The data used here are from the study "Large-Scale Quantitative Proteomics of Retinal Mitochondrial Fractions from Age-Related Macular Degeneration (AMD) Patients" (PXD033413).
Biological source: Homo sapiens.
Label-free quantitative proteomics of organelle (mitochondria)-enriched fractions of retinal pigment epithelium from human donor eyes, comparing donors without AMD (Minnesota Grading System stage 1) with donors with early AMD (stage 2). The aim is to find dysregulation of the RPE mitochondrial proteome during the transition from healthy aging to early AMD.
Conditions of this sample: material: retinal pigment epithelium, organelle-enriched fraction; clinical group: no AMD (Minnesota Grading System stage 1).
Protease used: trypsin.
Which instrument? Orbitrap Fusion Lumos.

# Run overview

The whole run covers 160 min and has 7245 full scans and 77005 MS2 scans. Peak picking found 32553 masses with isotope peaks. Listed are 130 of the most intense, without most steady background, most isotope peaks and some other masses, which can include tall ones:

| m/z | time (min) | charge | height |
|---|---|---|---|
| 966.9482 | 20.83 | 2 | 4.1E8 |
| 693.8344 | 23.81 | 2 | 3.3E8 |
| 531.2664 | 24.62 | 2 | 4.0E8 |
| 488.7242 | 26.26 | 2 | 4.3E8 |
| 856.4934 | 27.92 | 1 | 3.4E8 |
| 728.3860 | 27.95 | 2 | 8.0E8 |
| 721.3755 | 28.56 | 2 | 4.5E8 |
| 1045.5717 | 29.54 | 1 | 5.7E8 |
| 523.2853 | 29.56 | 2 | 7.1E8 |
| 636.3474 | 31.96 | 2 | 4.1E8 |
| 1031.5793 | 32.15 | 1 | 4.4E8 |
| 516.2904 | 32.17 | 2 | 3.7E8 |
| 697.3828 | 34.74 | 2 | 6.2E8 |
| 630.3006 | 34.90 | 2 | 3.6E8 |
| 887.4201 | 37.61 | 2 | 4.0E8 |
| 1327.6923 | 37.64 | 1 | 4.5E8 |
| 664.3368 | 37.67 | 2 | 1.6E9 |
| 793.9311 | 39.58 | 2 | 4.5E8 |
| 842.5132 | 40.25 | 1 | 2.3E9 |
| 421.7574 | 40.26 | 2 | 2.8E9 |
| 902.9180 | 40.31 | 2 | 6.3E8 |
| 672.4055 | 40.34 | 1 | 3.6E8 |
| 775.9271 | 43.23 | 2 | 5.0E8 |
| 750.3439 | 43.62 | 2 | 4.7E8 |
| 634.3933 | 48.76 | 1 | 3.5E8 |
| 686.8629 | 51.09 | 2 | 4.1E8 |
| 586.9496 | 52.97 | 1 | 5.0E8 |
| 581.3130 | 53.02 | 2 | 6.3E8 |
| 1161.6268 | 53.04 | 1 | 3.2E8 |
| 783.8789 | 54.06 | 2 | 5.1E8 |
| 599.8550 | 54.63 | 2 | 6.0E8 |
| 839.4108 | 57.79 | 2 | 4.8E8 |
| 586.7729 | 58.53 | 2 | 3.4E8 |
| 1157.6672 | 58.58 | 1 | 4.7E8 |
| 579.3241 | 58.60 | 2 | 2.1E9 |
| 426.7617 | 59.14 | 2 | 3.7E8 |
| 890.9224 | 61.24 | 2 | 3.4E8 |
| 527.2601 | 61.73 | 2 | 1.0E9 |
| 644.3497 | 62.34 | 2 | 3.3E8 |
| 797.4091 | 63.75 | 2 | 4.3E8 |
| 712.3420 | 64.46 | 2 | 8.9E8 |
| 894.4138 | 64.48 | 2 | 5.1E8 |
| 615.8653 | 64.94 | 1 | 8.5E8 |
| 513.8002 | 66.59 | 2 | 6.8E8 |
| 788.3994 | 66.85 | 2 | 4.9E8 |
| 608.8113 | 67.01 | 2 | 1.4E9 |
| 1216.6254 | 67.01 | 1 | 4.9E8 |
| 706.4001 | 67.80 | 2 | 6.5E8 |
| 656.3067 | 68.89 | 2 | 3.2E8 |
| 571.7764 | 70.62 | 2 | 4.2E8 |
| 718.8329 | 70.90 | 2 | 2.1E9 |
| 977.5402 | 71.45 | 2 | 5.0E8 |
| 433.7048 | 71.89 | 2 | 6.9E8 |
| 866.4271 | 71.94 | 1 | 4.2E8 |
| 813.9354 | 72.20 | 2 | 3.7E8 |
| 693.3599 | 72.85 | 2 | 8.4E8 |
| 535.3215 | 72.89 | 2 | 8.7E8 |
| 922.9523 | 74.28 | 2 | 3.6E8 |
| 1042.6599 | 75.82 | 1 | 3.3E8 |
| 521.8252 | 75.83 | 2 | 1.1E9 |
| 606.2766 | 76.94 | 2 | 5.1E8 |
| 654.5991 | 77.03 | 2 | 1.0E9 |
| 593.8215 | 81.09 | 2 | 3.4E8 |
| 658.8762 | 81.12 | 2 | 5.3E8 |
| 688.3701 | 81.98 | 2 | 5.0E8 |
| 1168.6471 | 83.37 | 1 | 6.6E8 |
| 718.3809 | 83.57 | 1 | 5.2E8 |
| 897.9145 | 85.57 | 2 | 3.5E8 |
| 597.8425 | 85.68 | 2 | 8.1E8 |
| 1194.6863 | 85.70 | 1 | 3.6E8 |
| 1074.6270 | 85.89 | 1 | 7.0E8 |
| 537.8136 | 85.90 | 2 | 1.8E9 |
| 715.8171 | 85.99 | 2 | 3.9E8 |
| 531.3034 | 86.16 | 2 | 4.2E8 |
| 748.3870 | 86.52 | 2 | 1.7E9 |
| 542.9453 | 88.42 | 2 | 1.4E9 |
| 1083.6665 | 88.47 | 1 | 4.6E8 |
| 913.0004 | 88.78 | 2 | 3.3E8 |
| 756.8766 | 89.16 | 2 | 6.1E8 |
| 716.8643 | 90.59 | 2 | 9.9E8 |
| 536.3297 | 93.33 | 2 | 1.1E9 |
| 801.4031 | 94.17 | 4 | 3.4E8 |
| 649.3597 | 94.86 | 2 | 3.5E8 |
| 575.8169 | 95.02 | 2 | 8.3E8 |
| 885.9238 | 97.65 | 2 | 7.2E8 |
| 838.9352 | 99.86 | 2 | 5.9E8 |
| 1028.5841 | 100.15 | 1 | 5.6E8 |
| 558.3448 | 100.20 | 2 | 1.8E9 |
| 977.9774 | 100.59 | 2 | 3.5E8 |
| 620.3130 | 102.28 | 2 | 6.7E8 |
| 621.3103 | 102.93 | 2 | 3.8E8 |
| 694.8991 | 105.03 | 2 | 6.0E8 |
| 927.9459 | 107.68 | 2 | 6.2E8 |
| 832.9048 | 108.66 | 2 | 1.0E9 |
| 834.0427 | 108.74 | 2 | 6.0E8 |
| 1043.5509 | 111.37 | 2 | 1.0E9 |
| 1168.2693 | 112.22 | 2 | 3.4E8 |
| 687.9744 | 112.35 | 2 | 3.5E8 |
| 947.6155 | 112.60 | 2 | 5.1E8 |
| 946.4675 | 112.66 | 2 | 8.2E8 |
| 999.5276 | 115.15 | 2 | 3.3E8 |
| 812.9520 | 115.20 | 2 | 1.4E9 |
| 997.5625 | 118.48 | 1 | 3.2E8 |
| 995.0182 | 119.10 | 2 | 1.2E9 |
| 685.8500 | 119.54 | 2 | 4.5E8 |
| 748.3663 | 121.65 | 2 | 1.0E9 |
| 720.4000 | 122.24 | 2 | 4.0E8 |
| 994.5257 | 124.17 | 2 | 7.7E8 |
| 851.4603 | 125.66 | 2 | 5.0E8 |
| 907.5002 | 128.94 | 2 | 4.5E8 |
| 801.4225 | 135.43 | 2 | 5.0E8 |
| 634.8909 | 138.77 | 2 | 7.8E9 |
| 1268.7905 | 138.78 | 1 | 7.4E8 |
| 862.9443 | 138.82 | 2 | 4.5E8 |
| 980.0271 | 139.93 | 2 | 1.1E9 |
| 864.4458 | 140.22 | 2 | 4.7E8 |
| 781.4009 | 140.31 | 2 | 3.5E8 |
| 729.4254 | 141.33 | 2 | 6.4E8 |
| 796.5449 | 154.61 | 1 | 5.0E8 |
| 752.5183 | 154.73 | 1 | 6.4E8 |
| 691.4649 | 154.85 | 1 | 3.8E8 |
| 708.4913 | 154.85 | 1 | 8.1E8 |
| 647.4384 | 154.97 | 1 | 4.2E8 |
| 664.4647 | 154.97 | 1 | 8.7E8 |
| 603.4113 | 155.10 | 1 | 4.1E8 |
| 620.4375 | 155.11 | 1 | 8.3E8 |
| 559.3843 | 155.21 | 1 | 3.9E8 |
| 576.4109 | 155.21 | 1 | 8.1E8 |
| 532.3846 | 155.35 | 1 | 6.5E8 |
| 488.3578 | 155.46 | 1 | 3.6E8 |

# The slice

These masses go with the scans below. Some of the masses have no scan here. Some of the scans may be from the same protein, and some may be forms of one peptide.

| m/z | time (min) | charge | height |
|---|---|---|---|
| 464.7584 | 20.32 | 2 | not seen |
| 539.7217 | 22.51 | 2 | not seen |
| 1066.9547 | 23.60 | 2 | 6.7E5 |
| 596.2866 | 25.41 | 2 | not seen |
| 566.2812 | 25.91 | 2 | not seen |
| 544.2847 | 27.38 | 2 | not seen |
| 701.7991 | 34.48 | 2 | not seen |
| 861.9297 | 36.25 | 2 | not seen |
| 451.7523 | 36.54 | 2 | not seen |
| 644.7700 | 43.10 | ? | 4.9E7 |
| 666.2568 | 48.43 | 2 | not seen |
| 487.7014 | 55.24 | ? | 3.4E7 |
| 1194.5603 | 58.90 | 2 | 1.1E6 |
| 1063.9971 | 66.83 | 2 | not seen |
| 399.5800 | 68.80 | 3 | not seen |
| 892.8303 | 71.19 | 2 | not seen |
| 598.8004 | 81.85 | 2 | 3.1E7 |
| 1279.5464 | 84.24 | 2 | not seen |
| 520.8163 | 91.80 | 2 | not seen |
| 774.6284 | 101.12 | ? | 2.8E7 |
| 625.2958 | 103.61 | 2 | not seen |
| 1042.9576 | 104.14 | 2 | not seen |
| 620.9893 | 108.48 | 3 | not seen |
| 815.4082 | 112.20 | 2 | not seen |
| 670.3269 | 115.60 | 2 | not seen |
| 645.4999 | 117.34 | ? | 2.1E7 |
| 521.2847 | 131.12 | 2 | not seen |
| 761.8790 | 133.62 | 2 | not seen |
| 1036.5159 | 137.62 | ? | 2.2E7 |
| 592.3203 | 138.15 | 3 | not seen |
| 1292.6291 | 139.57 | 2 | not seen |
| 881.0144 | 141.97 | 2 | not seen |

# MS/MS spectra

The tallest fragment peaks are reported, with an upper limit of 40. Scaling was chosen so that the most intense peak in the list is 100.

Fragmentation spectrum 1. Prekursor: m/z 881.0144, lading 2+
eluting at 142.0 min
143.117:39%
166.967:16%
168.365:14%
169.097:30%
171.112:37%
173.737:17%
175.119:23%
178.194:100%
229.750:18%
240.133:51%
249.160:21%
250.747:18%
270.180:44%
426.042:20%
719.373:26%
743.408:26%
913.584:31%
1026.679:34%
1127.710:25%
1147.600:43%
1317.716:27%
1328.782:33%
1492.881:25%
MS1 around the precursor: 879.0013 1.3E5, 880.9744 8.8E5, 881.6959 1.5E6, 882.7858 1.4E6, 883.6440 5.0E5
Peptide call: AVVYSNTIQSIIAIIR 90%
Annotation:
a2+: 143.117
b2+: 171.112
y1+: 175.119
b3+: 270.180
y8+: 913.584
y10+: 1127.710
y12+: 1328.782

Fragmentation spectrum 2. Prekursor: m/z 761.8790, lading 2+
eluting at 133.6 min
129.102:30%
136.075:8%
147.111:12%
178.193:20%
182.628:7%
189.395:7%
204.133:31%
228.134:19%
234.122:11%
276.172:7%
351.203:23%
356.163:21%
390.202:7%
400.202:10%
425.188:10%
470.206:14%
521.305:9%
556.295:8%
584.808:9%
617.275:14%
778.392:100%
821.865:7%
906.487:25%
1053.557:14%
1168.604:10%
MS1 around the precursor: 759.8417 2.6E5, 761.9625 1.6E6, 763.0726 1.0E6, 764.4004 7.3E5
Peptide call: C(pyrocam)VLNFKPC(cam)GLFGK 70%
Annotation:
y1-H2O+: 129.102
y1+: 147.111
y2+: 204.133
internal-LN: 228.134
internal-FK: 276.172
y3+: 351.203
b3+: 356.163
b4+: 470.206
y5+: 521.305
b5+: 617.275
y7+: 778.392
y8+: 906.487
y9+: 1053.557

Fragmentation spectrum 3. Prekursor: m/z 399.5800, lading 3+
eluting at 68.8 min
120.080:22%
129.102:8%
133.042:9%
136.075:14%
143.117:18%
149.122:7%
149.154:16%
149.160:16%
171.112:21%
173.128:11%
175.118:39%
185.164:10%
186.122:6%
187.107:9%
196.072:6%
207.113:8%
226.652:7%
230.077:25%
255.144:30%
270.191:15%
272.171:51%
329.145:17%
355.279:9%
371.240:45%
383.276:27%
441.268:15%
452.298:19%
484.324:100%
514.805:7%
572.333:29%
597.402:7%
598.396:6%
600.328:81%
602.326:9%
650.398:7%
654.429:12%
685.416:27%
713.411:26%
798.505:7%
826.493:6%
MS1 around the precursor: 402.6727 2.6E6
Peptide call: RLLC(cam)GLLVPR 99%
Annotation:
imm C(cam): 133.042
internal-GL-CO: 143.117
internal-GL: 171.112
y1+: 175.118
y3++: 186.122
y2-NH3+: 255.144
b2+: 270.191
y2+: 272.171
a3+: 355.279
y3+: 371.240
b3+: 383.276
y4+: 484.324
a5+: 572.333
y5+: 597.402
b5+: 600.328
y6+: 654.429
a6+: 685.416
b6+: 713.411
a7+: 798.505
b7+: 826.493

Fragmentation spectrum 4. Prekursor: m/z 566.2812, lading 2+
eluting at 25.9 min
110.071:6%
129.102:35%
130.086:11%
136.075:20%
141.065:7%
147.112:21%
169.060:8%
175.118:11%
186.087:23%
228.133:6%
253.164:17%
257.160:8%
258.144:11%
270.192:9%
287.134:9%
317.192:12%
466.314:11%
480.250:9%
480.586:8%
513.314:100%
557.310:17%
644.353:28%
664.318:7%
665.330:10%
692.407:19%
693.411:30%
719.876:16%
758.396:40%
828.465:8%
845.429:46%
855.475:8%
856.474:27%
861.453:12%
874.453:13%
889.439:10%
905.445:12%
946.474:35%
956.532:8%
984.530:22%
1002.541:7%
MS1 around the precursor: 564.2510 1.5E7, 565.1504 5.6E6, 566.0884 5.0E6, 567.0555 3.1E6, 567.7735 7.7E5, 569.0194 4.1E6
Peptide call: ANTSNMPVAAR 99%
Annotation:
b2-NH3+: 169.060
y1+: 175.118
b2+: 186.087
y5++: 257.160
b3+: 287.134
y3+: 317.192
y5+: 513.314
y6+: 644.353
y7+: 758.396
y8+: 845.429
y9+: 946.474

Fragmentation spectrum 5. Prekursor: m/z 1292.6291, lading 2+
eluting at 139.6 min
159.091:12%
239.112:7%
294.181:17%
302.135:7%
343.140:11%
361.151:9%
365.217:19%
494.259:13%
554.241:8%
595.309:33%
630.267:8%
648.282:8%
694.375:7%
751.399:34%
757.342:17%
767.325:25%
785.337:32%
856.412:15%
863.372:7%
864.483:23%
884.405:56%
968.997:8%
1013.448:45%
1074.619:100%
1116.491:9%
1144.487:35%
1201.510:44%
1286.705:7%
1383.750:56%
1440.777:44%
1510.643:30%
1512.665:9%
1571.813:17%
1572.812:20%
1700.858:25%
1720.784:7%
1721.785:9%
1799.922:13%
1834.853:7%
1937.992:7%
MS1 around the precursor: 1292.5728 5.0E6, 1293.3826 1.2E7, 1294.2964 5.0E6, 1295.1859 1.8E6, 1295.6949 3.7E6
Peptide call: no peptide assigned

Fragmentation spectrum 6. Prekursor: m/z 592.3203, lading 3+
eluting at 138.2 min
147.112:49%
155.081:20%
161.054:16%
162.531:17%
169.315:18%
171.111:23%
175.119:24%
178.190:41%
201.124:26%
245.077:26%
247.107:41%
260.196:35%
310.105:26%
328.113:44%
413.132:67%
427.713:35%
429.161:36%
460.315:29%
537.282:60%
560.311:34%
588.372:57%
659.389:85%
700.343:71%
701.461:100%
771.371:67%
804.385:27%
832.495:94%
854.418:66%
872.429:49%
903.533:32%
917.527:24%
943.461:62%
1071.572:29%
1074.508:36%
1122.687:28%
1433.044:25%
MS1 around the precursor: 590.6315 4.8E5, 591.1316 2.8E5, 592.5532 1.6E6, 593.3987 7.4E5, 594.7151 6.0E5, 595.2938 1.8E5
Peptide call: (pyro)-QARPTYATAMLQSLLK 99%
Annotation:
y1+: 147.112
a2+: 155.081
internal-SL: 201.124
y2+: 260.196
b8-H2O++: 427.713
y4+: 460.315
b5+: 537.282
y5+: 588.372
b6+: 700.343
y6+: 701.461
b7+: 771.371
y7+: 832.495
b8-H2O+: 854.418
b8+: 872.429
y8+: 903.533
b9+: 943.461
b10+: 1074.508

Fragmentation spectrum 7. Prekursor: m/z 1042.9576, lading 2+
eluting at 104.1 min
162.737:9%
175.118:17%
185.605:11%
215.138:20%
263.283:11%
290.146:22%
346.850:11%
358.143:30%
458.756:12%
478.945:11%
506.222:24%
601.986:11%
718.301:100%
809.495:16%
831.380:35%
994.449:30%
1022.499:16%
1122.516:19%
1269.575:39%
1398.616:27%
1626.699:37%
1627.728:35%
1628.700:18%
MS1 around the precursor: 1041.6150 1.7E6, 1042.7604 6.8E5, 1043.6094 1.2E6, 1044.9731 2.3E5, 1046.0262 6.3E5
Peptide call: ELSEPMEFQYLPDTDDR 99%
Annotation:
y1+: 175.118
a2+: 215.138
y2+: 290.146
internal-EPM: 358.143
y4+: 506.222
y6+: 718.301
y7+: 831.380
y8+: 994.449
y9+: 1122.516
y10+: 1269.575
y11+: 1398.616
y13+: 1626.699

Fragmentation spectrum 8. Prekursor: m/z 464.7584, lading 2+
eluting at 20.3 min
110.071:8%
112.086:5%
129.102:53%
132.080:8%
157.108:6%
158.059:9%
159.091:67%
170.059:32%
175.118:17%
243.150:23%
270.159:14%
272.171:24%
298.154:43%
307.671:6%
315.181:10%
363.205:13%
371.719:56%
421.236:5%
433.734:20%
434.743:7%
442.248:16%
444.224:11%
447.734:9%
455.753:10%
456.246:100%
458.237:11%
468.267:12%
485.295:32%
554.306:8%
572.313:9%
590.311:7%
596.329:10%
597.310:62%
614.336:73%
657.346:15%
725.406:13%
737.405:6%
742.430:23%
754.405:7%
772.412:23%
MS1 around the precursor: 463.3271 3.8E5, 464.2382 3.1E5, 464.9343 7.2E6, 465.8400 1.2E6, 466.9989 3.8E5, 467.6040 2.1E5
Peptide call: WKEGRPR 99%
Annotation:
imm R-NH3: 112.086
y1-H2O+: 157.108
imm W: 159.091
y1+: 175.118
y4++: 243.150
y2+: 272.171
b2-NH3+: 298.154
y5++: 307.671
b2+: 315.181
y6-NH3++: 363.205
y6++: 371.719
b3+: 444.224
prec-H2O++: 455.753
prec-NH3++: 456.246
y4-NH3+: 468.267
y4+: 485.295
y5-H2O+: 596.329
y5-NH3+: 597.310
y5+: 614.336
b5+: 657.346
y6-NH3+: 725.406
y6+: 742.430
b6+: 754.405

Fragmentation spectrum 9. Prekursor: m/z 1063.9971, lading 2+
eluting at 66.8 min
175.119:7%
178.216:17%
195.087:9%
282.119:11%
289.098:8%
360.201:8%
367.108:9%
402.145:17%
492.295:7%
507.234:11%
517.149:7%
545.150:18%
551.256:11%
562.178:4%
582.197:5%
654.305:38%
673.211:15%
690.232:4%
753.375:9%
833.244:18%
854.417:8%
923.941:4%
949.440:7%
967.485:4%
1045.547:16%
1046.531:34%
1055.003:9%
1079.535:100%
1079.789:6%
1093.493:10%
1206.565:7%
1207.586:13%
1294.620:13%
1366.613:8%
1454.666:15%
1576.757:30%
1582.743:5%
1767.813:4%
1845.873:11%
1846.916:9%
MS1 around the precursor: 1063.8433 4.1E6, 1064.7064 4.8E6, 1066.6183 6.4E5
Peptide call: HGSPTAPIC(cam)LGSPEFTDQGR 90%
Annotation:
y1+: 175.119
b2+: 195.087
b3+: 282.119
y3+: 360.201
b6+: 551.256
y8+: 949.440
prec-H2O++: 1055.003
y10+: 1093.493
y11+: 1206.565
y12+: 1366.613
y14+: 1576.757
b17+: 1767.813
y17+: 1845.873

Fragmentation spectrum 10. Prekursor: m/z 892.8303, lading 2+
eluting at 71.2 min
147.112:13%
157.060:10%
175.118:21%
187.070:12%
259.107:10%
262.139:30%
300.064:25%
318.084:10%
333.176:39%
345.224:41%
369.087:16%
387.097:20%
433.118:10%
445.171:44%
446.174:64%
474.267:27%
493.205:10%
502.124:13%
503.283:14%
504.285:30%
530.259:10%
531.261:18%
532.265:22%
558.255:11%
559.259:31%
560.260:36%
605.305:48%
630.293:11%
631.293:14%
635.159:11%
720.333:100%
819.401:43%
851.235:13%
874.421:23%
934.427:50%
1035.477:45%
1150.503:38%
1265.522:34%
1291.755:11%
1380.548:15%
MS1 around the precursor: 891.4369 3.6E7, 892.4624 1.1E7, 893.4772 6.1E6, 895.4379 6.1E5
Peptide call: C(pyrocam)SSSDDDTDVDMEGLR 70%
Annotation:
y1+: 175.118
internal-EG: 187.070
b3-H2O+: 300.064
y3+: 345.224
b4-H2O+: 387.097
internal-SDDD: 433.118
y4+: 474.267
b5-H2O+: 502.124
y5+: 605.305
b6+: 635.159
y6+: 720.333
y7+: 819.401
b8+: 851.235
y8+: 934.427
y9+: 1035.477
y10+: 1150.503
y11+: 1265.522
y12+: 1380.548

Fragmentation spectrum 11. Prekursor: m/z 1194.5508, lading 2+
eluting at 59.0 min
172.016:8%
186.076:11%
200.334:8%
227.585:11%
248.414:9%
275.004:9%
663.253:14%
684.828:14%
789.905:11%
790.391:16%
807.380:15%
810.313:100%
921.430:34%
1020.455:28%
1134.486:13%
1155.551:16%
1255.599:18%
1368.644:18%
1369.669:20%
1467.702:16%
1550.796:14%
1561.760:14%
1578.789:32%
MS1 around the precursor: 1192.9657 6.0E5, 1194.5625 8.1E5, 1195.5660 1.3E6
Peptide call: GNHTLFHNPHVNPLPTGYEDE 90%
Annotation:
b12++: 684.828
b14++: 789.905
b7+: 807.380
y7+: 810.313
b8+: 921.430
y9+: 1020.455
y10+: 1134.486
b10+: 1155.551
b12+: 1368.644
y13+: 1467.702
a14+: 1550.796
b14-NH3+: 1561.760
b14+: 1578.789

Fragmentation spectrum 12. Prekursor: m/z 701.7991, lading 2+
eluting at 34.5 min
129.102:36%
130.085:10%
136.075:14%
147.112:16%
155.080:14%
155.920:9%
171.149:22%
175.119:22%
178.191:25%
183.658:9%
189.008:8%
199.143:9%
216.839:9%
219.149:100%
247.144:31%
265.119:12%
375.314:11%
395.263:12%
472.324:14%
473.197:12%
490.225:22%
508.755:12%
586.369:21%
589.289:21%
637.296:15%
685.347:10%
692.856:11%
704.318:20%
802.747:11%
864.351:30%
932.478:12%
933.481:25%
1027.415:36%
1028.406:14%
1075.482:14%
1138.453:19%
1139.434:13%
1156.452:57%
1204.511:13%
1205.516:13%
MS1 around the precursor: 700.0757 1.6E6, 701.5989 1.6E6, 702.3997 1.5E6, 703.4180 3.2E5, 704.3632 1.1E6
Peptide call: FVEYC(cam)DVNNDK 99%
Annotation:
y1-H2O+: 129.102
y1-NH3+: 130.085
imm Y: 136.075
y1+: 147.112
a2+: 219.149
b2+: 247.144
y4-NH3+: 473.197
y4+: 490.225
y5+: 589.289
y6+: 704.318
y7+: 864.351
b8+: 1027.415
y9-H2O+: 1138.453
y9-NH3+: 1139.434
y9+: 1156.452

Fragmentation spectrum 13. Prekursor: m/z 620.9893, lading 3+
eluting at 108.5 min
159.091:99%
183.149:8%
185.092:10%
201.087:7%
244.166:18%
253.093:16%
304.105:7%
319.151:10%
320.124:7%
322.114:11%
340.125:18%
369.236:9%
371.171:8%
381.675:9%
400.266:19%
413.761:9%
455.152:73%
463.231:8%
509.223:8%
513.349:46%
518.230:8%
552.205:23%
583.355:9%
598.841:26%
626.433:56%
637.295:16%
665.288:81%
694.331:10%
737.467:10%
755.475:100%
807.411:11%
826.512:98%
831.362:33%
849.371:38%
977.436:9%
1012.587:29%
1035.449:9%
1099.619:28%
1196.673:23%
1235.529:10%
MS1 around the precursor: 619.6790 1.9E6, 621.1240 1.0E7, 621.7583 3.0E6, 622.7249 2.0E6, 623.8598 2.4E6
Peptide call: DSHDPLPSWAELLRPK 99%
Annotation:
imm W: 159.091
internal-PS: 185.092
internal-AE: 201.087
y2+: 244.166
internal-HD: 253.093
b3-H2O+: 322.114
b3+: 340.125
y6-H2O++: 369.236
internal-PSW: 371.171
b7++: 381.675
y3+: 400.266
y7++: 413.761
b4+: 455.152
internal-HDPL: 463.231
b9-H2O++: 509.223
y4+: 513.349
b9++: 518.230
b5+: 552.205
y10++: 598.841
y5+: 626.433
a6+: 637.295
b6+: 665.288
y6-H2O+: 737.467
y6+: 755.475
y7+: 826.512
b8-H2O+: 831.362
b8+: 849.371
y8+: 1012.587
b9+: 1035.449
y9+: 1099.619
y10+: 1196.673
b11+: 1235.529

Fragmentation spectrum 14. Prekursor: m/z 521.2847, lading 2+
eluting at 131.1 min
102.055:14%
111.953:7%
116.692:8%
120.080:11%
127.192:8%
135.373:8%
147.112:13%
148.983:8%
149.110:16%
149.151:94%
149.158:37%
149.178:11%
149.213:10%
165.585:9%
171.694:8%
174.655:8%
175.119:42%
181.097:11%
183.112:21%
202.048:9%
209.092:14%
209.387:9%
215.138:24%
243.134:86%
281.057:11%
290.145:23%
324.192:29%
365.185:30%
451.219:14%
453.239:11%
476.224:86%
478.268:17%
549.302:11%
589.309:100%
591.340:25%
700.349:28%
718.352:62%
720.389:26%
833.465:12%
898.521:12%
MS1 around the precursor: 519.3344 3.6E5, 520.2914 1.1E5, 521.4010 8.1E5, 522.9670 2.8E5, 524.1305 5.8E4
Peptide call: (pyro)-QPIELLSMK 90%
Annotation:
imm E: 102.055
y1+: 147.112
a2+: 181.097
b2+: 209.092
y3+: 365.185
b4+: 451.219
y4+: 478.268
y6+: 720.389
y7+: 833.465

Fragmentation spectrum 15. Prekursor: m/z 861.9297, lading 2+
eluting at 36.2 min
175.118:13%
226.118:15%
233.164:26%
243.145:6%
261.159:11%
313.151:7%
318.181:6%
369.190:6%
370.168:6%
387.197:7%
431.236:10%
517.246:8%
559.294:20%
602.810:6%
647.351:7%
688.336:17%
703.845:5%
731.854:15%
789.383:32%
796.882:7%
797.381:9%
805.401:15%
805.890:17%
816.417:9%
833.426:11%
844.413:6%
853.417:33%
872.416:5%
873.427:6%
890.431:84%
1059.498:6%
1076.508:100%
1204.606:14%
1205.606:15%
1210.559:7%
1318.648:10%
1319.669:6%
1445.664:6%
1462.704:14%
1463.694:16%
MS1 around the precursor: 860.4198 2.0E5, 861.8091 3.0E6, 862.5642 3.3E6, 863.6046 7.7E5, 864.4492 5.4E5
Peptide call: IFGSNKWTTEQQQR 99%
Annotation:
y1+: 175.118
a2+: 233.164
internal-NK: 243.145
b2+: 261.159
b3+: 318.181
internal-GSNK: 387.197
y3+: 431.236
y4+: 559.294
y9++: 602.810
b6+: 647.351
y5+: 688.336
y12++: 731.854
y6+: 789.383
y13-NH3++: 796.882
y13-NH3++ M+1: 797.381
b7+: 833.426
prec-NH3++: 853.417
y7-H2O+: 872.416
y7+: 890.431
y8+: 1076.508
y9+: 1204.606
y9+ M+1: 1205.606
y10+: 1318.648
y12-NH3+: 1445.664
y12+: 1462.704

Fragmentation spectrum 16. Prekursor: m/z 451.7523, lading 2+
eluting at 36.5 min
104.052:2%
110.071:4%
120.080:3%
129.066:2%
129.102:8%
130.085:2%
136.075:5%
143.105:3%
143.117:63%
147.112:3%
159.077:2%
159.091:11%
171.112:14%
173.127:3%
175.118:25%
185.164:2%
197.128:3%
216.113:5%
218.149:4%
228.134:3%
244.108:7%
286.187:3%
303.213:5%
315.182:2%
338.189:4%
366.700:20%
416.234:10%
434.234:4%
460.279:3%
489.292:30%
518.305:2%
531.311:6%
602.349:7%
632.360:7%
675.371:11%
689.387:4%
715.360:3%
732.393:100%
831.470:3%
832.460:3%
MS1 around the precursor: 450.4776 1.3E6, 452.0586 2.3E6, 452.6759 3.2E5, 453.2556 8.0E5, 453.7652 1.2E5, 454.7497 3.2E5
Peptide call: AVGWWKR 99%
Annotation:
a2+: 143.117
imm W: 159.091
b2+: 171.112
y1+: 175.118
internal-GW-CO: 216.113
b3+: 228.134
internal-GW: 244.108
y2-NH3+: 286.187
y2+: 303.213
internal-WK: 315.182
y4++: 338.189
y5++: 366.700
y6++: 416.234
y3+: 489.292
y4+: 675.371
y5-NH3+: 715.360
y5+: 732.393

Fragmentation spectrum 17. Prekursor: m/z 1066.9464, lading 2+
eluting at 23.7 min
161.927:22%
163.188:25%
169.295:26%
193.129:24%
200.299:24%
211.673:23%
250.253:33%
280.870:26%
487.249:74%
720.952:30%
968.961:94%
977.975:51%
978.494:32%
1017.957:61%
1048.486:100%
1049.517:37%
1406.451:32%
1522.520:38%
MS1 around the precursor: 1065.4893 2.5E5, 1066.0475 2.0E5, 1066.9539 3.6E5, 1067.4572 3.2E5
Peptide call: none found

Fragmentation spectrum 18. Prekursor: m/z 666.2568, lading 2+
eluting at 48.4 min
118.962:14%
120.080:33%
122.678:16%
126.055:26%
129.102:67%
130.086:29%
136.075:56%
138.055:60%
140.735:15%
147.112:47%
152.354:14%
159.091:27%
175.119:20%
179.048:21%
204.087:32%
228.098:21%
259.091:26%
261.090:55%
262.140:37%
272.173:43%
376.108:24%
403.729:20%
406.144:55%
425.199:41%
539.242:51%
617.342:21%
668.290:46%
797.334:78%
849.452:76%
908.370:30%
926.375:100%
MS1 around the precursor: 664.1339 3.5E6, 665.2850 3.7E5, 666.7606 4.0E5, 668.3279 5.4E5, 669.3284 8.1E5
Peptide call: (pyro)-QYMEEENYDK 99%
Annotation:
y1-H2O+: 129.102
y1-NH3+: 130.086
imm Y: 136.075
y1+: 147.112
internal-EE: 259.091
internal-ME: 261.090
y2+: 262.140
b3+: 406.144
y3+: 425.199
y4+: 539.242
y5+: 668.290
y6+: 797.334
y7-H2O+: 908.370
y7+: 926.375

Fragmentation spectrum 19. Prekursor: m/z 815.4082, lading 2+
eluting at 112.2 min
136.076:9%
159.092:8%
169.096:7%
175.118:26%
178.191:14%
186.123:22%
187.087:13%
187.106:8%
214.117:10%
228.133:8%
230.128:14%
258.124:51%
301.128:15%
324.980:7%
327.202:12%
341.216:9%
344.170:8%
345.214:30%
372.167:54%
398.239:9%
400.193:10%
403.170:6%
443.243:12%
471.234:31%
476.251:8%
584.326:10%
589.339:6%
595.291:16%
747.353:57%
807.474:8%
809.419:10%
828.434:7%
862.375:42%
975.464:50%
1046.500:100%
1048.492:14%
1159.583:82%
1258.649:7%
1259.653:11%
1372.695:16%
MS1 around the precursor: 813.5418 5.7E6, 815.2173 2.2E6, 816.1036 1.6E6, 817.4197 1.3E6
Peptide call: AWNVLALDGSNWQR 99%
Annotation:
imm W: 159.092
y1+: 175.118
internal-NV-CO: 186.123
internal-NV: 214.117
a2+: 230.128
b2+: 258.124
internal-WN: 301.128
internal-NVL: 327.202
a3+: 344.170
b3+: 372.167
internal-NVLA: 398.239
a4+: 443.243
b4+: 471.234
y6+: 747.353
y7+: 862.375
y8+: 975.464
y9+: 1046.500
y10+: 1159.583
y11+: 1258.649
y11+ M+1: 1259.653
y12+: 1372.695

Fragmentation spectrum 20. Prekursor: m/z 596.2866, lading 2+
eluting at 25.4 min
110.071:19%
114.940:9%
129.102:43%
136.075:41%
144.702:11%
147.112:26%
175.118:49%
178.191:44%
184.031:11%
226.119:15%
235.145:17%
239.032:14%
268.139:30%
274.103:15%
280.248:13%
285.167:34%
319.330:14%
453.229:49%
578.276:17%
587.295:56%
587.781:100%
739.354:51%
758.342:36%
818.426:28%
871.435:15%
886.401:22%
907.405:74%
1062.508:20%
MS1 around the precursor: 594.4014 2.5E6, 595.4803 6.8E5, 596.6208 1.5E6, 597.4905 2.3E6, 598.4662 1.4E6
Peptide call: QRPQGGDFMR 90%
Annotation:
y1+: 175.118
internal-PQ: 226.119
b2-NH3+: 268.139
b2+: 285.167
y3+: 453.229
prec-NH3++: 587.781
b7+: 739.354
b8+: 886.401
y8+: 907.405

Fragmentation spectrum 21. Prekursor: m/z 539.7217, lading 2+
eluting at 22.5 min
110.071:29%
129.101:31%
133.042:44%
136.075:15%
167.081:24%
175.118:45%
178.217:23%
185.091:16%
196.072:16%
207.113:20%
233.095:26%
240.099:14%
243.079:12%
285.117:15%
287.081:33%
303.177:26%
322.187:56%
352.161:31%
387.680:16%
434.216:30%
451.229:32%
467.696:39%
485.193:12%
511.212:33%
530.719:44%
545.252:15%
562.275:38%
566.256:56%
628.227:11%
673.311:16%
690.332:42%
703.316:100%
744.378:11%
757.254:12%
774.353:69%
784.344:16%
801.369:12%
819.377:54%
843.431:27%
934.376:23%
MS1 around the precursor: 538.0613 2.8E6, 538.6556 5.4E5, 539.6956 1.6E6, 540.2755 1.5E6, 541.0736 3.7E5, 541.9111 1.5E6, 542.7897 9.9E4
Peptide call: GSC(cam)AHDEFR 99%
Annotation:
imm H: 110.071
imm C(cam): 133.042
y1+: 175.118
b3-H2O+: 287.081
y2+: 322.187
y5++: 352.161
y6++: 387.680
y3+: 451.229
y7++: 467.696
y8++: 511.212
prec-H2O++: 530.719
y4+: 566.256
y5+: 703.316
b7+: 757.254
y6+: 774.353
y7+: 934.376
Apparently also in the isolation window: EMEQQMQR (2+), giving y2+ 303.177, y3+ 434.216, y4+ 562.275, y5+ 690.332, y6+ 819.377

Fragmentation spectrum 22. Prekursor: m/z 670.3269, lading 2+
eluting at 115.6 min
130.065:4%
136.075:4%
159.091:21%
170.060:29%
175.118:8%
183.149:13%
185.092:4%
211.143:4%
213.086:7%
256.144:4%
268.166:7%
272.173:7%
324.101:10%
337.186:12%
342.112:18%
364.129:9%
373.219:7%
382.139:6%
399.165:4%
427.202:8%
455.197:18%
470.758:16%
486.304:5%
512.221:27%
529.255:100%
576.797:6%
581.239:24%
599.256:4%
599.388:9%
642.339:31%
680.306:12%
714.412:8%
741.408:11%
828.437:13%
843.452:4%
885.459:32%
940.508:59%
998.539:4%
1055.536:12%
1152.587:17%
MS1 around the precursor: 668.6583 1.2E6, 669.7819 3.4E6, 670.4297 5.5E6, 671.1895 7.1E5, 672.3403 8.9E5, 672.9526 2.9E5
Peptide call: C(pyrocam)TPLGSVLPPC(cam)R 70%
Annotation:
y1+: 175.118
internal-PL-CO: 183.149
internal-PL: 211.143
internal-PLG: 268.166
b3-H2O+: 324.101
b3+: 342.112
a4+: 427.202
b4+: 455.197
b5+: 512.221
y4+: 529.255
b6-H2O+: 581.239
b6+: 599.256
y5+: 642.339
b7-H2O+: 680.306
y6+: 741.408
y7+: 828.437
y8+: 885.459
y9+: 998.539

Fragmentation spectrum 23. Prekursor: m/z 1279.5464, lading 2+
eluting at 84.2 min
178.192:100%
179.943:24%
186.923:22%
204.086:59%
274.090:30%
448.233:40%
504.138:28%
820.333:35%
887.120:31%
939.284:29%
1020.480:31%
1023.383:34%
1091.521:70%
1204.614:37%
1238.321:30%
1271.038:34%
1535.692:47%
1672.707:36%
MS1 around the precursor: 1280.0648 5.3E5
Peptide call: (pyro)-QAAEDSATEHESDIASLQEDLC(cam)R 60%
Annotation:
y3+: 448.233
y8+: 1020.480
b10+: 1023.383
y9+: 1091.521
y10+: 1204.614
prec-NH3++: 1271.038
y13+: 1535.692

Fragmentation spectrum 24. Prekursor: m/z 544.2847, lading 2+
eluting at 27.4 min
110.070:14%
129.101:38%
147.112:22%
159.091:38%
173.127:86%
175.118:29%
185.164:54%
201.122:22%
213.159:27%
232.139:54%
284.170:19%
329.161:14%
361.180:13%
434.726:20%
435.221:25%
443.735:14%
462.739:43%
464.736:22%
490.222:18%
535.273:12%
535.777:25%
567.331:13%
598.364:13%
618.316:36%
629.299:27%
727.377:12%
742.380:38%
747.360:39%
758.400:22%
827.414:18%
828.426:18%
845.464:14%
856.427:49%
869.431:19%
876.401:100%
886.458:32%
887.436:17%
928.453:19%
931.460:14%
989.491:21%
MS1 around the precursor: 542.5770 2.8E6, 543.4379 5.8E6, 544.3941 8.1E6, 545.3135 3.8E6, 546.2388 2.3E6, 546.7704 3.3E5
Peptide call: AAWIREEGR 99%
Annotation:
imm W: 159.091
y1+: 175.118
y2+: 232.139
b3+: 329.161
y3+: 361.180
y7-NH3++: 464.736
y4+: 490.222
prec-H2O++: 535.273
y5-NH3+: 629.299
b6+: 727.377
y6-NH3+: 742.380
a7+: 828.426
b7+: 856.427
y7-NH3+: 928.453

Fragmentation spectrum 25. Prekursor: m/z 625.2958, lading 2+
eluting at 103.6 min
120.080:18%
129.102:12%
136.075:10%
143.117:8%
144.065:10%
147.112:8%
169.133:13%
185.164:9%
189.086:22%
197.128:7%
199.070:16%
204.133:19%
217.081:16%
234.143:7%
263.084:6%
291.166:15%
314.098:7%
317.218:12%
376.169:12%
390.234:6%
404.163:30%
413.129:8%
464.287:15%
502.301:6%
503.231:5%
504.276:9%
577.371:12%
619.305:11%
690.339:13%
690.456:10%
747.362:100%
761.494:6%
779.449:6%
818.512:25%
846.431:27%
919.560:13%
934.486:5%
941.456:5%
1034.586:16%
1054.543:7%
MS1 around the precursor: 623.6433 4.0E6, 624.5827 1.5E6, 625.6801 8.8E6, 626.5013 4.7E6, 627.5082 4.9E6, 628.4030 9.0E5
Peptide call: C(pyrocam)FIVGADNVGSK 70%
Annotation:
imm F: 120.080
y1-H2O+: 129.102
y1+: 147.112
y2+: 234.143
a2+: 263.084
y3+: 291.166
a3+: 376.169
y4+: 390.234
b3+: 404.163
b4+: 503.231
y5+: 504.276
y6+: 619.305
y7+: 690.339
y8+: 747.362
y9+: 846.431

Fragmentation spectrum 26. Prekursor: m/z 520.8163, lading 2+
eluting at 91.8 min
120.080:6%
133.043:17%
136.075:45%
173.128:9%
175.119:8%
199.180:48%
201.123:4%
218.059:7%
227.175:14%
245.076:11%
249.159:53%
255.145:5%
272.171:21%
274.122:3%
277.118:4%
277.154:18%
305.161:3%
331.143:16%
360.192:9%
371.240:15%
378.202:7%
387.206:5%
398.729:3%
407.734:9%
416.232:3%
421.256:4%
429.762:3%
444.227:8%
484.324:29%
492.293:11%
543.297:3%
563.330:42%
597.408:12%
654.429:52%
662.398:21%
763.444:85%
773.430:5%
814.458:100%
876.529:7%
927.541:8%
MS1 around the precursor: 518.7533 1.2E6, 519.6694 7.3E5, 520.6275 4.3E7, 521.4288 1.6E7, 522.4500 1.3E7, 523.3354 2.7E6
Against scan 3, the neutral mass is about 156.10 Da lighter. Shared peaks include scan 3's y1+, y2+, y3+, y4+, y5+ and y6+. Moved by the same mass: that scan's b3+ to 227.175 (b2+ here), b5+ to 444.227 (b4+ here).
Peptide call: LLC(cam)GLLVPR 99%
Annotation:
imm C(cam): 133.043
y1+: 175.119
a2+: 199.180
internal-C(cam)G: 218.059
b2+: 227.175
y2-NH3+: 255.145
y2+: 272.171
internal-LC(cam): 274.122
internal-LC(cam)G: 331.143
y3+: 371.240
b3+: 387.206
y7++: 407.734
a4+: 416.232
b4+: 444.227
y4+: 484.324
y5+: 597.408
y6+: 654.429
y7+: 814.458
y8+: 927.541
Apparently also in the isolation window: YLTVAAVFR (2+), giving b2+ 277.154, b3+ 378.202, y3+ 421.256, y4+ 492.293, y5+ 563.330, y6+ 662.398, y7+ 763.444, y8+ 876.529

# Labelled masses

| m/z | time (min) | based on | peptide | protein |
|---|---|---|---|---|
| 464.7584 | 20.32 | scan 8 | WKEGRPR | PBXIP1 |
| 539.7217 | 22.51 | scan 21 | GSC(cam)AHDEFR | MFRP |
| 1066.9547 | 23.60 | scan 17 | unknown | - |
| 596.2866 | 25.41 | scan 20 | QRPQGGDFMR | NPC1 |
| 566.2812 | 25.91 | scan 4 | ANTSNMPVAAR | ATP6V1A |
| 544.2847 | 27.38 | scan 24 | AAWIREEGR | PBXIP1 |
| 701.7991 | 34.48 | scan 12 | FVEYC(cam)DVNNDK | SMOC2 |
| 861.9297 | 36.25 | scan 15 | IFGSNKWTTEQQQR | ARL6IP1 |
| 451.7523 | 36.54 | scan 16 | AVGWWKR | ARL6IP1 |
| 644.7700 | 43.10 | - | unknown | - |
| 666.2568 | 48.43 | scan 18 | (pyro)-QYMEEENYDK | TOMM70 |
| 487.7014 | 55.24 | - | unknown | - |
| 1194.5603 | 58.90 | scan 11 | GNHTLFHNPHVNPLPTGYEDE | COX6A1 |
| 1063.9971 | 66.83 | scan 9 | HGSPTAPIC(cam)LGSPEFTDQGR | PLEKHA7 |
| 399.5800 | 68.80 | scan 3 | RLLC(cam)GLLVPR | MFRP |
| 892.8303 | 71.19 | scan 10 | C(pyrocam)SSSDDDTDVDMEGLR (uncertain) | PBXIP1, if the peptide is right |
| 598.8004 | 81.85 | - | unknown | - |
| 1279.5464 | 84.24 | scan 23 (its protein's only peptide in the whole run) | (pyro)-QAAEDSATEHESDIASLQEDLC(cam)R (uncertain) | CCDC136, if the peptide is right (rests on one peptide) |
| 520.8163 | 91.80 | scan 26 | LLC(cam)GLLVPR | MFRP |
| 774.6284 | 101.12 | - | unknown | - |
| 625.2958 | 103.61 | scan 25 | C(pyrocam)FIVGADNVGSK (uncertain) | RPLP0 (or a close relative), if the peptide is right |
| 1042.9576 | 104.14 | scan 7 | ELSEPMEFQYLPDTDDR | RELA |
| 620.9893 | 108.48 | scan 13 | DSHDPLPSWAELLRPK | PBXIP1 |
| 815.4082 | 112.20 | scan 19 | AWNVLALDGSNWQR | FBXL20 |
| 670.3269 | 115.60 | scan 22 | C(pyrocam)TPLGSVLPPC(cam)R (uncertain) | MFRP, if the peptide is right |
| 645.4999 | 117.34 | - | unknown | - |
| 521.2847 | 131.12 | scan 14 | (pyro)-QPIELLSMK | BCAS2 |
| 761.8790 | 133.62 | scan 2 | C(pyrocam)VLNFKPC(cam)GLFGK (uncertain) | OSBPL1A, if the peptide is right |
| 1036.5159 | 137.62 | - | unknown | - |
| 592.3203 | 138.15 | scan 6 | (pyro)-QARPTYATAMLQSLLK | MYO6 |
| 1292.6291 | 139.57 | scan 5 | unknown | - |
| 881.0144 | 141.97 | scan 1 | AVVYSNTIQSIIAIIR | GNAI1 |

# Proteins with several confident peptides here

- Scans 3, 21 and 26: 3 peptides of Membrane frizzled-related protein (MFRP, Q9BY79). These scans cover residues 258-266 and 518-527 of its 579 residues. Scan 22 may belong here too.
- Scans 8, 13 and 24: 3 peptides of Pre-B-cell leukemia transcription factor-interacting protein 1 (PBXIP1, Q96AQ6). These scans cover residues 136-144, 517-523 and 566-581 of its 731 residues. Scan 10 may belong here too.
- Scans 15 and 16: 2 peptides of ADP-ribosylation factor-like protein 6-interacting protein 1 (ARL6IP1, Q15041). These scans cover residues 91-104 and 119-125 of its 203 residues.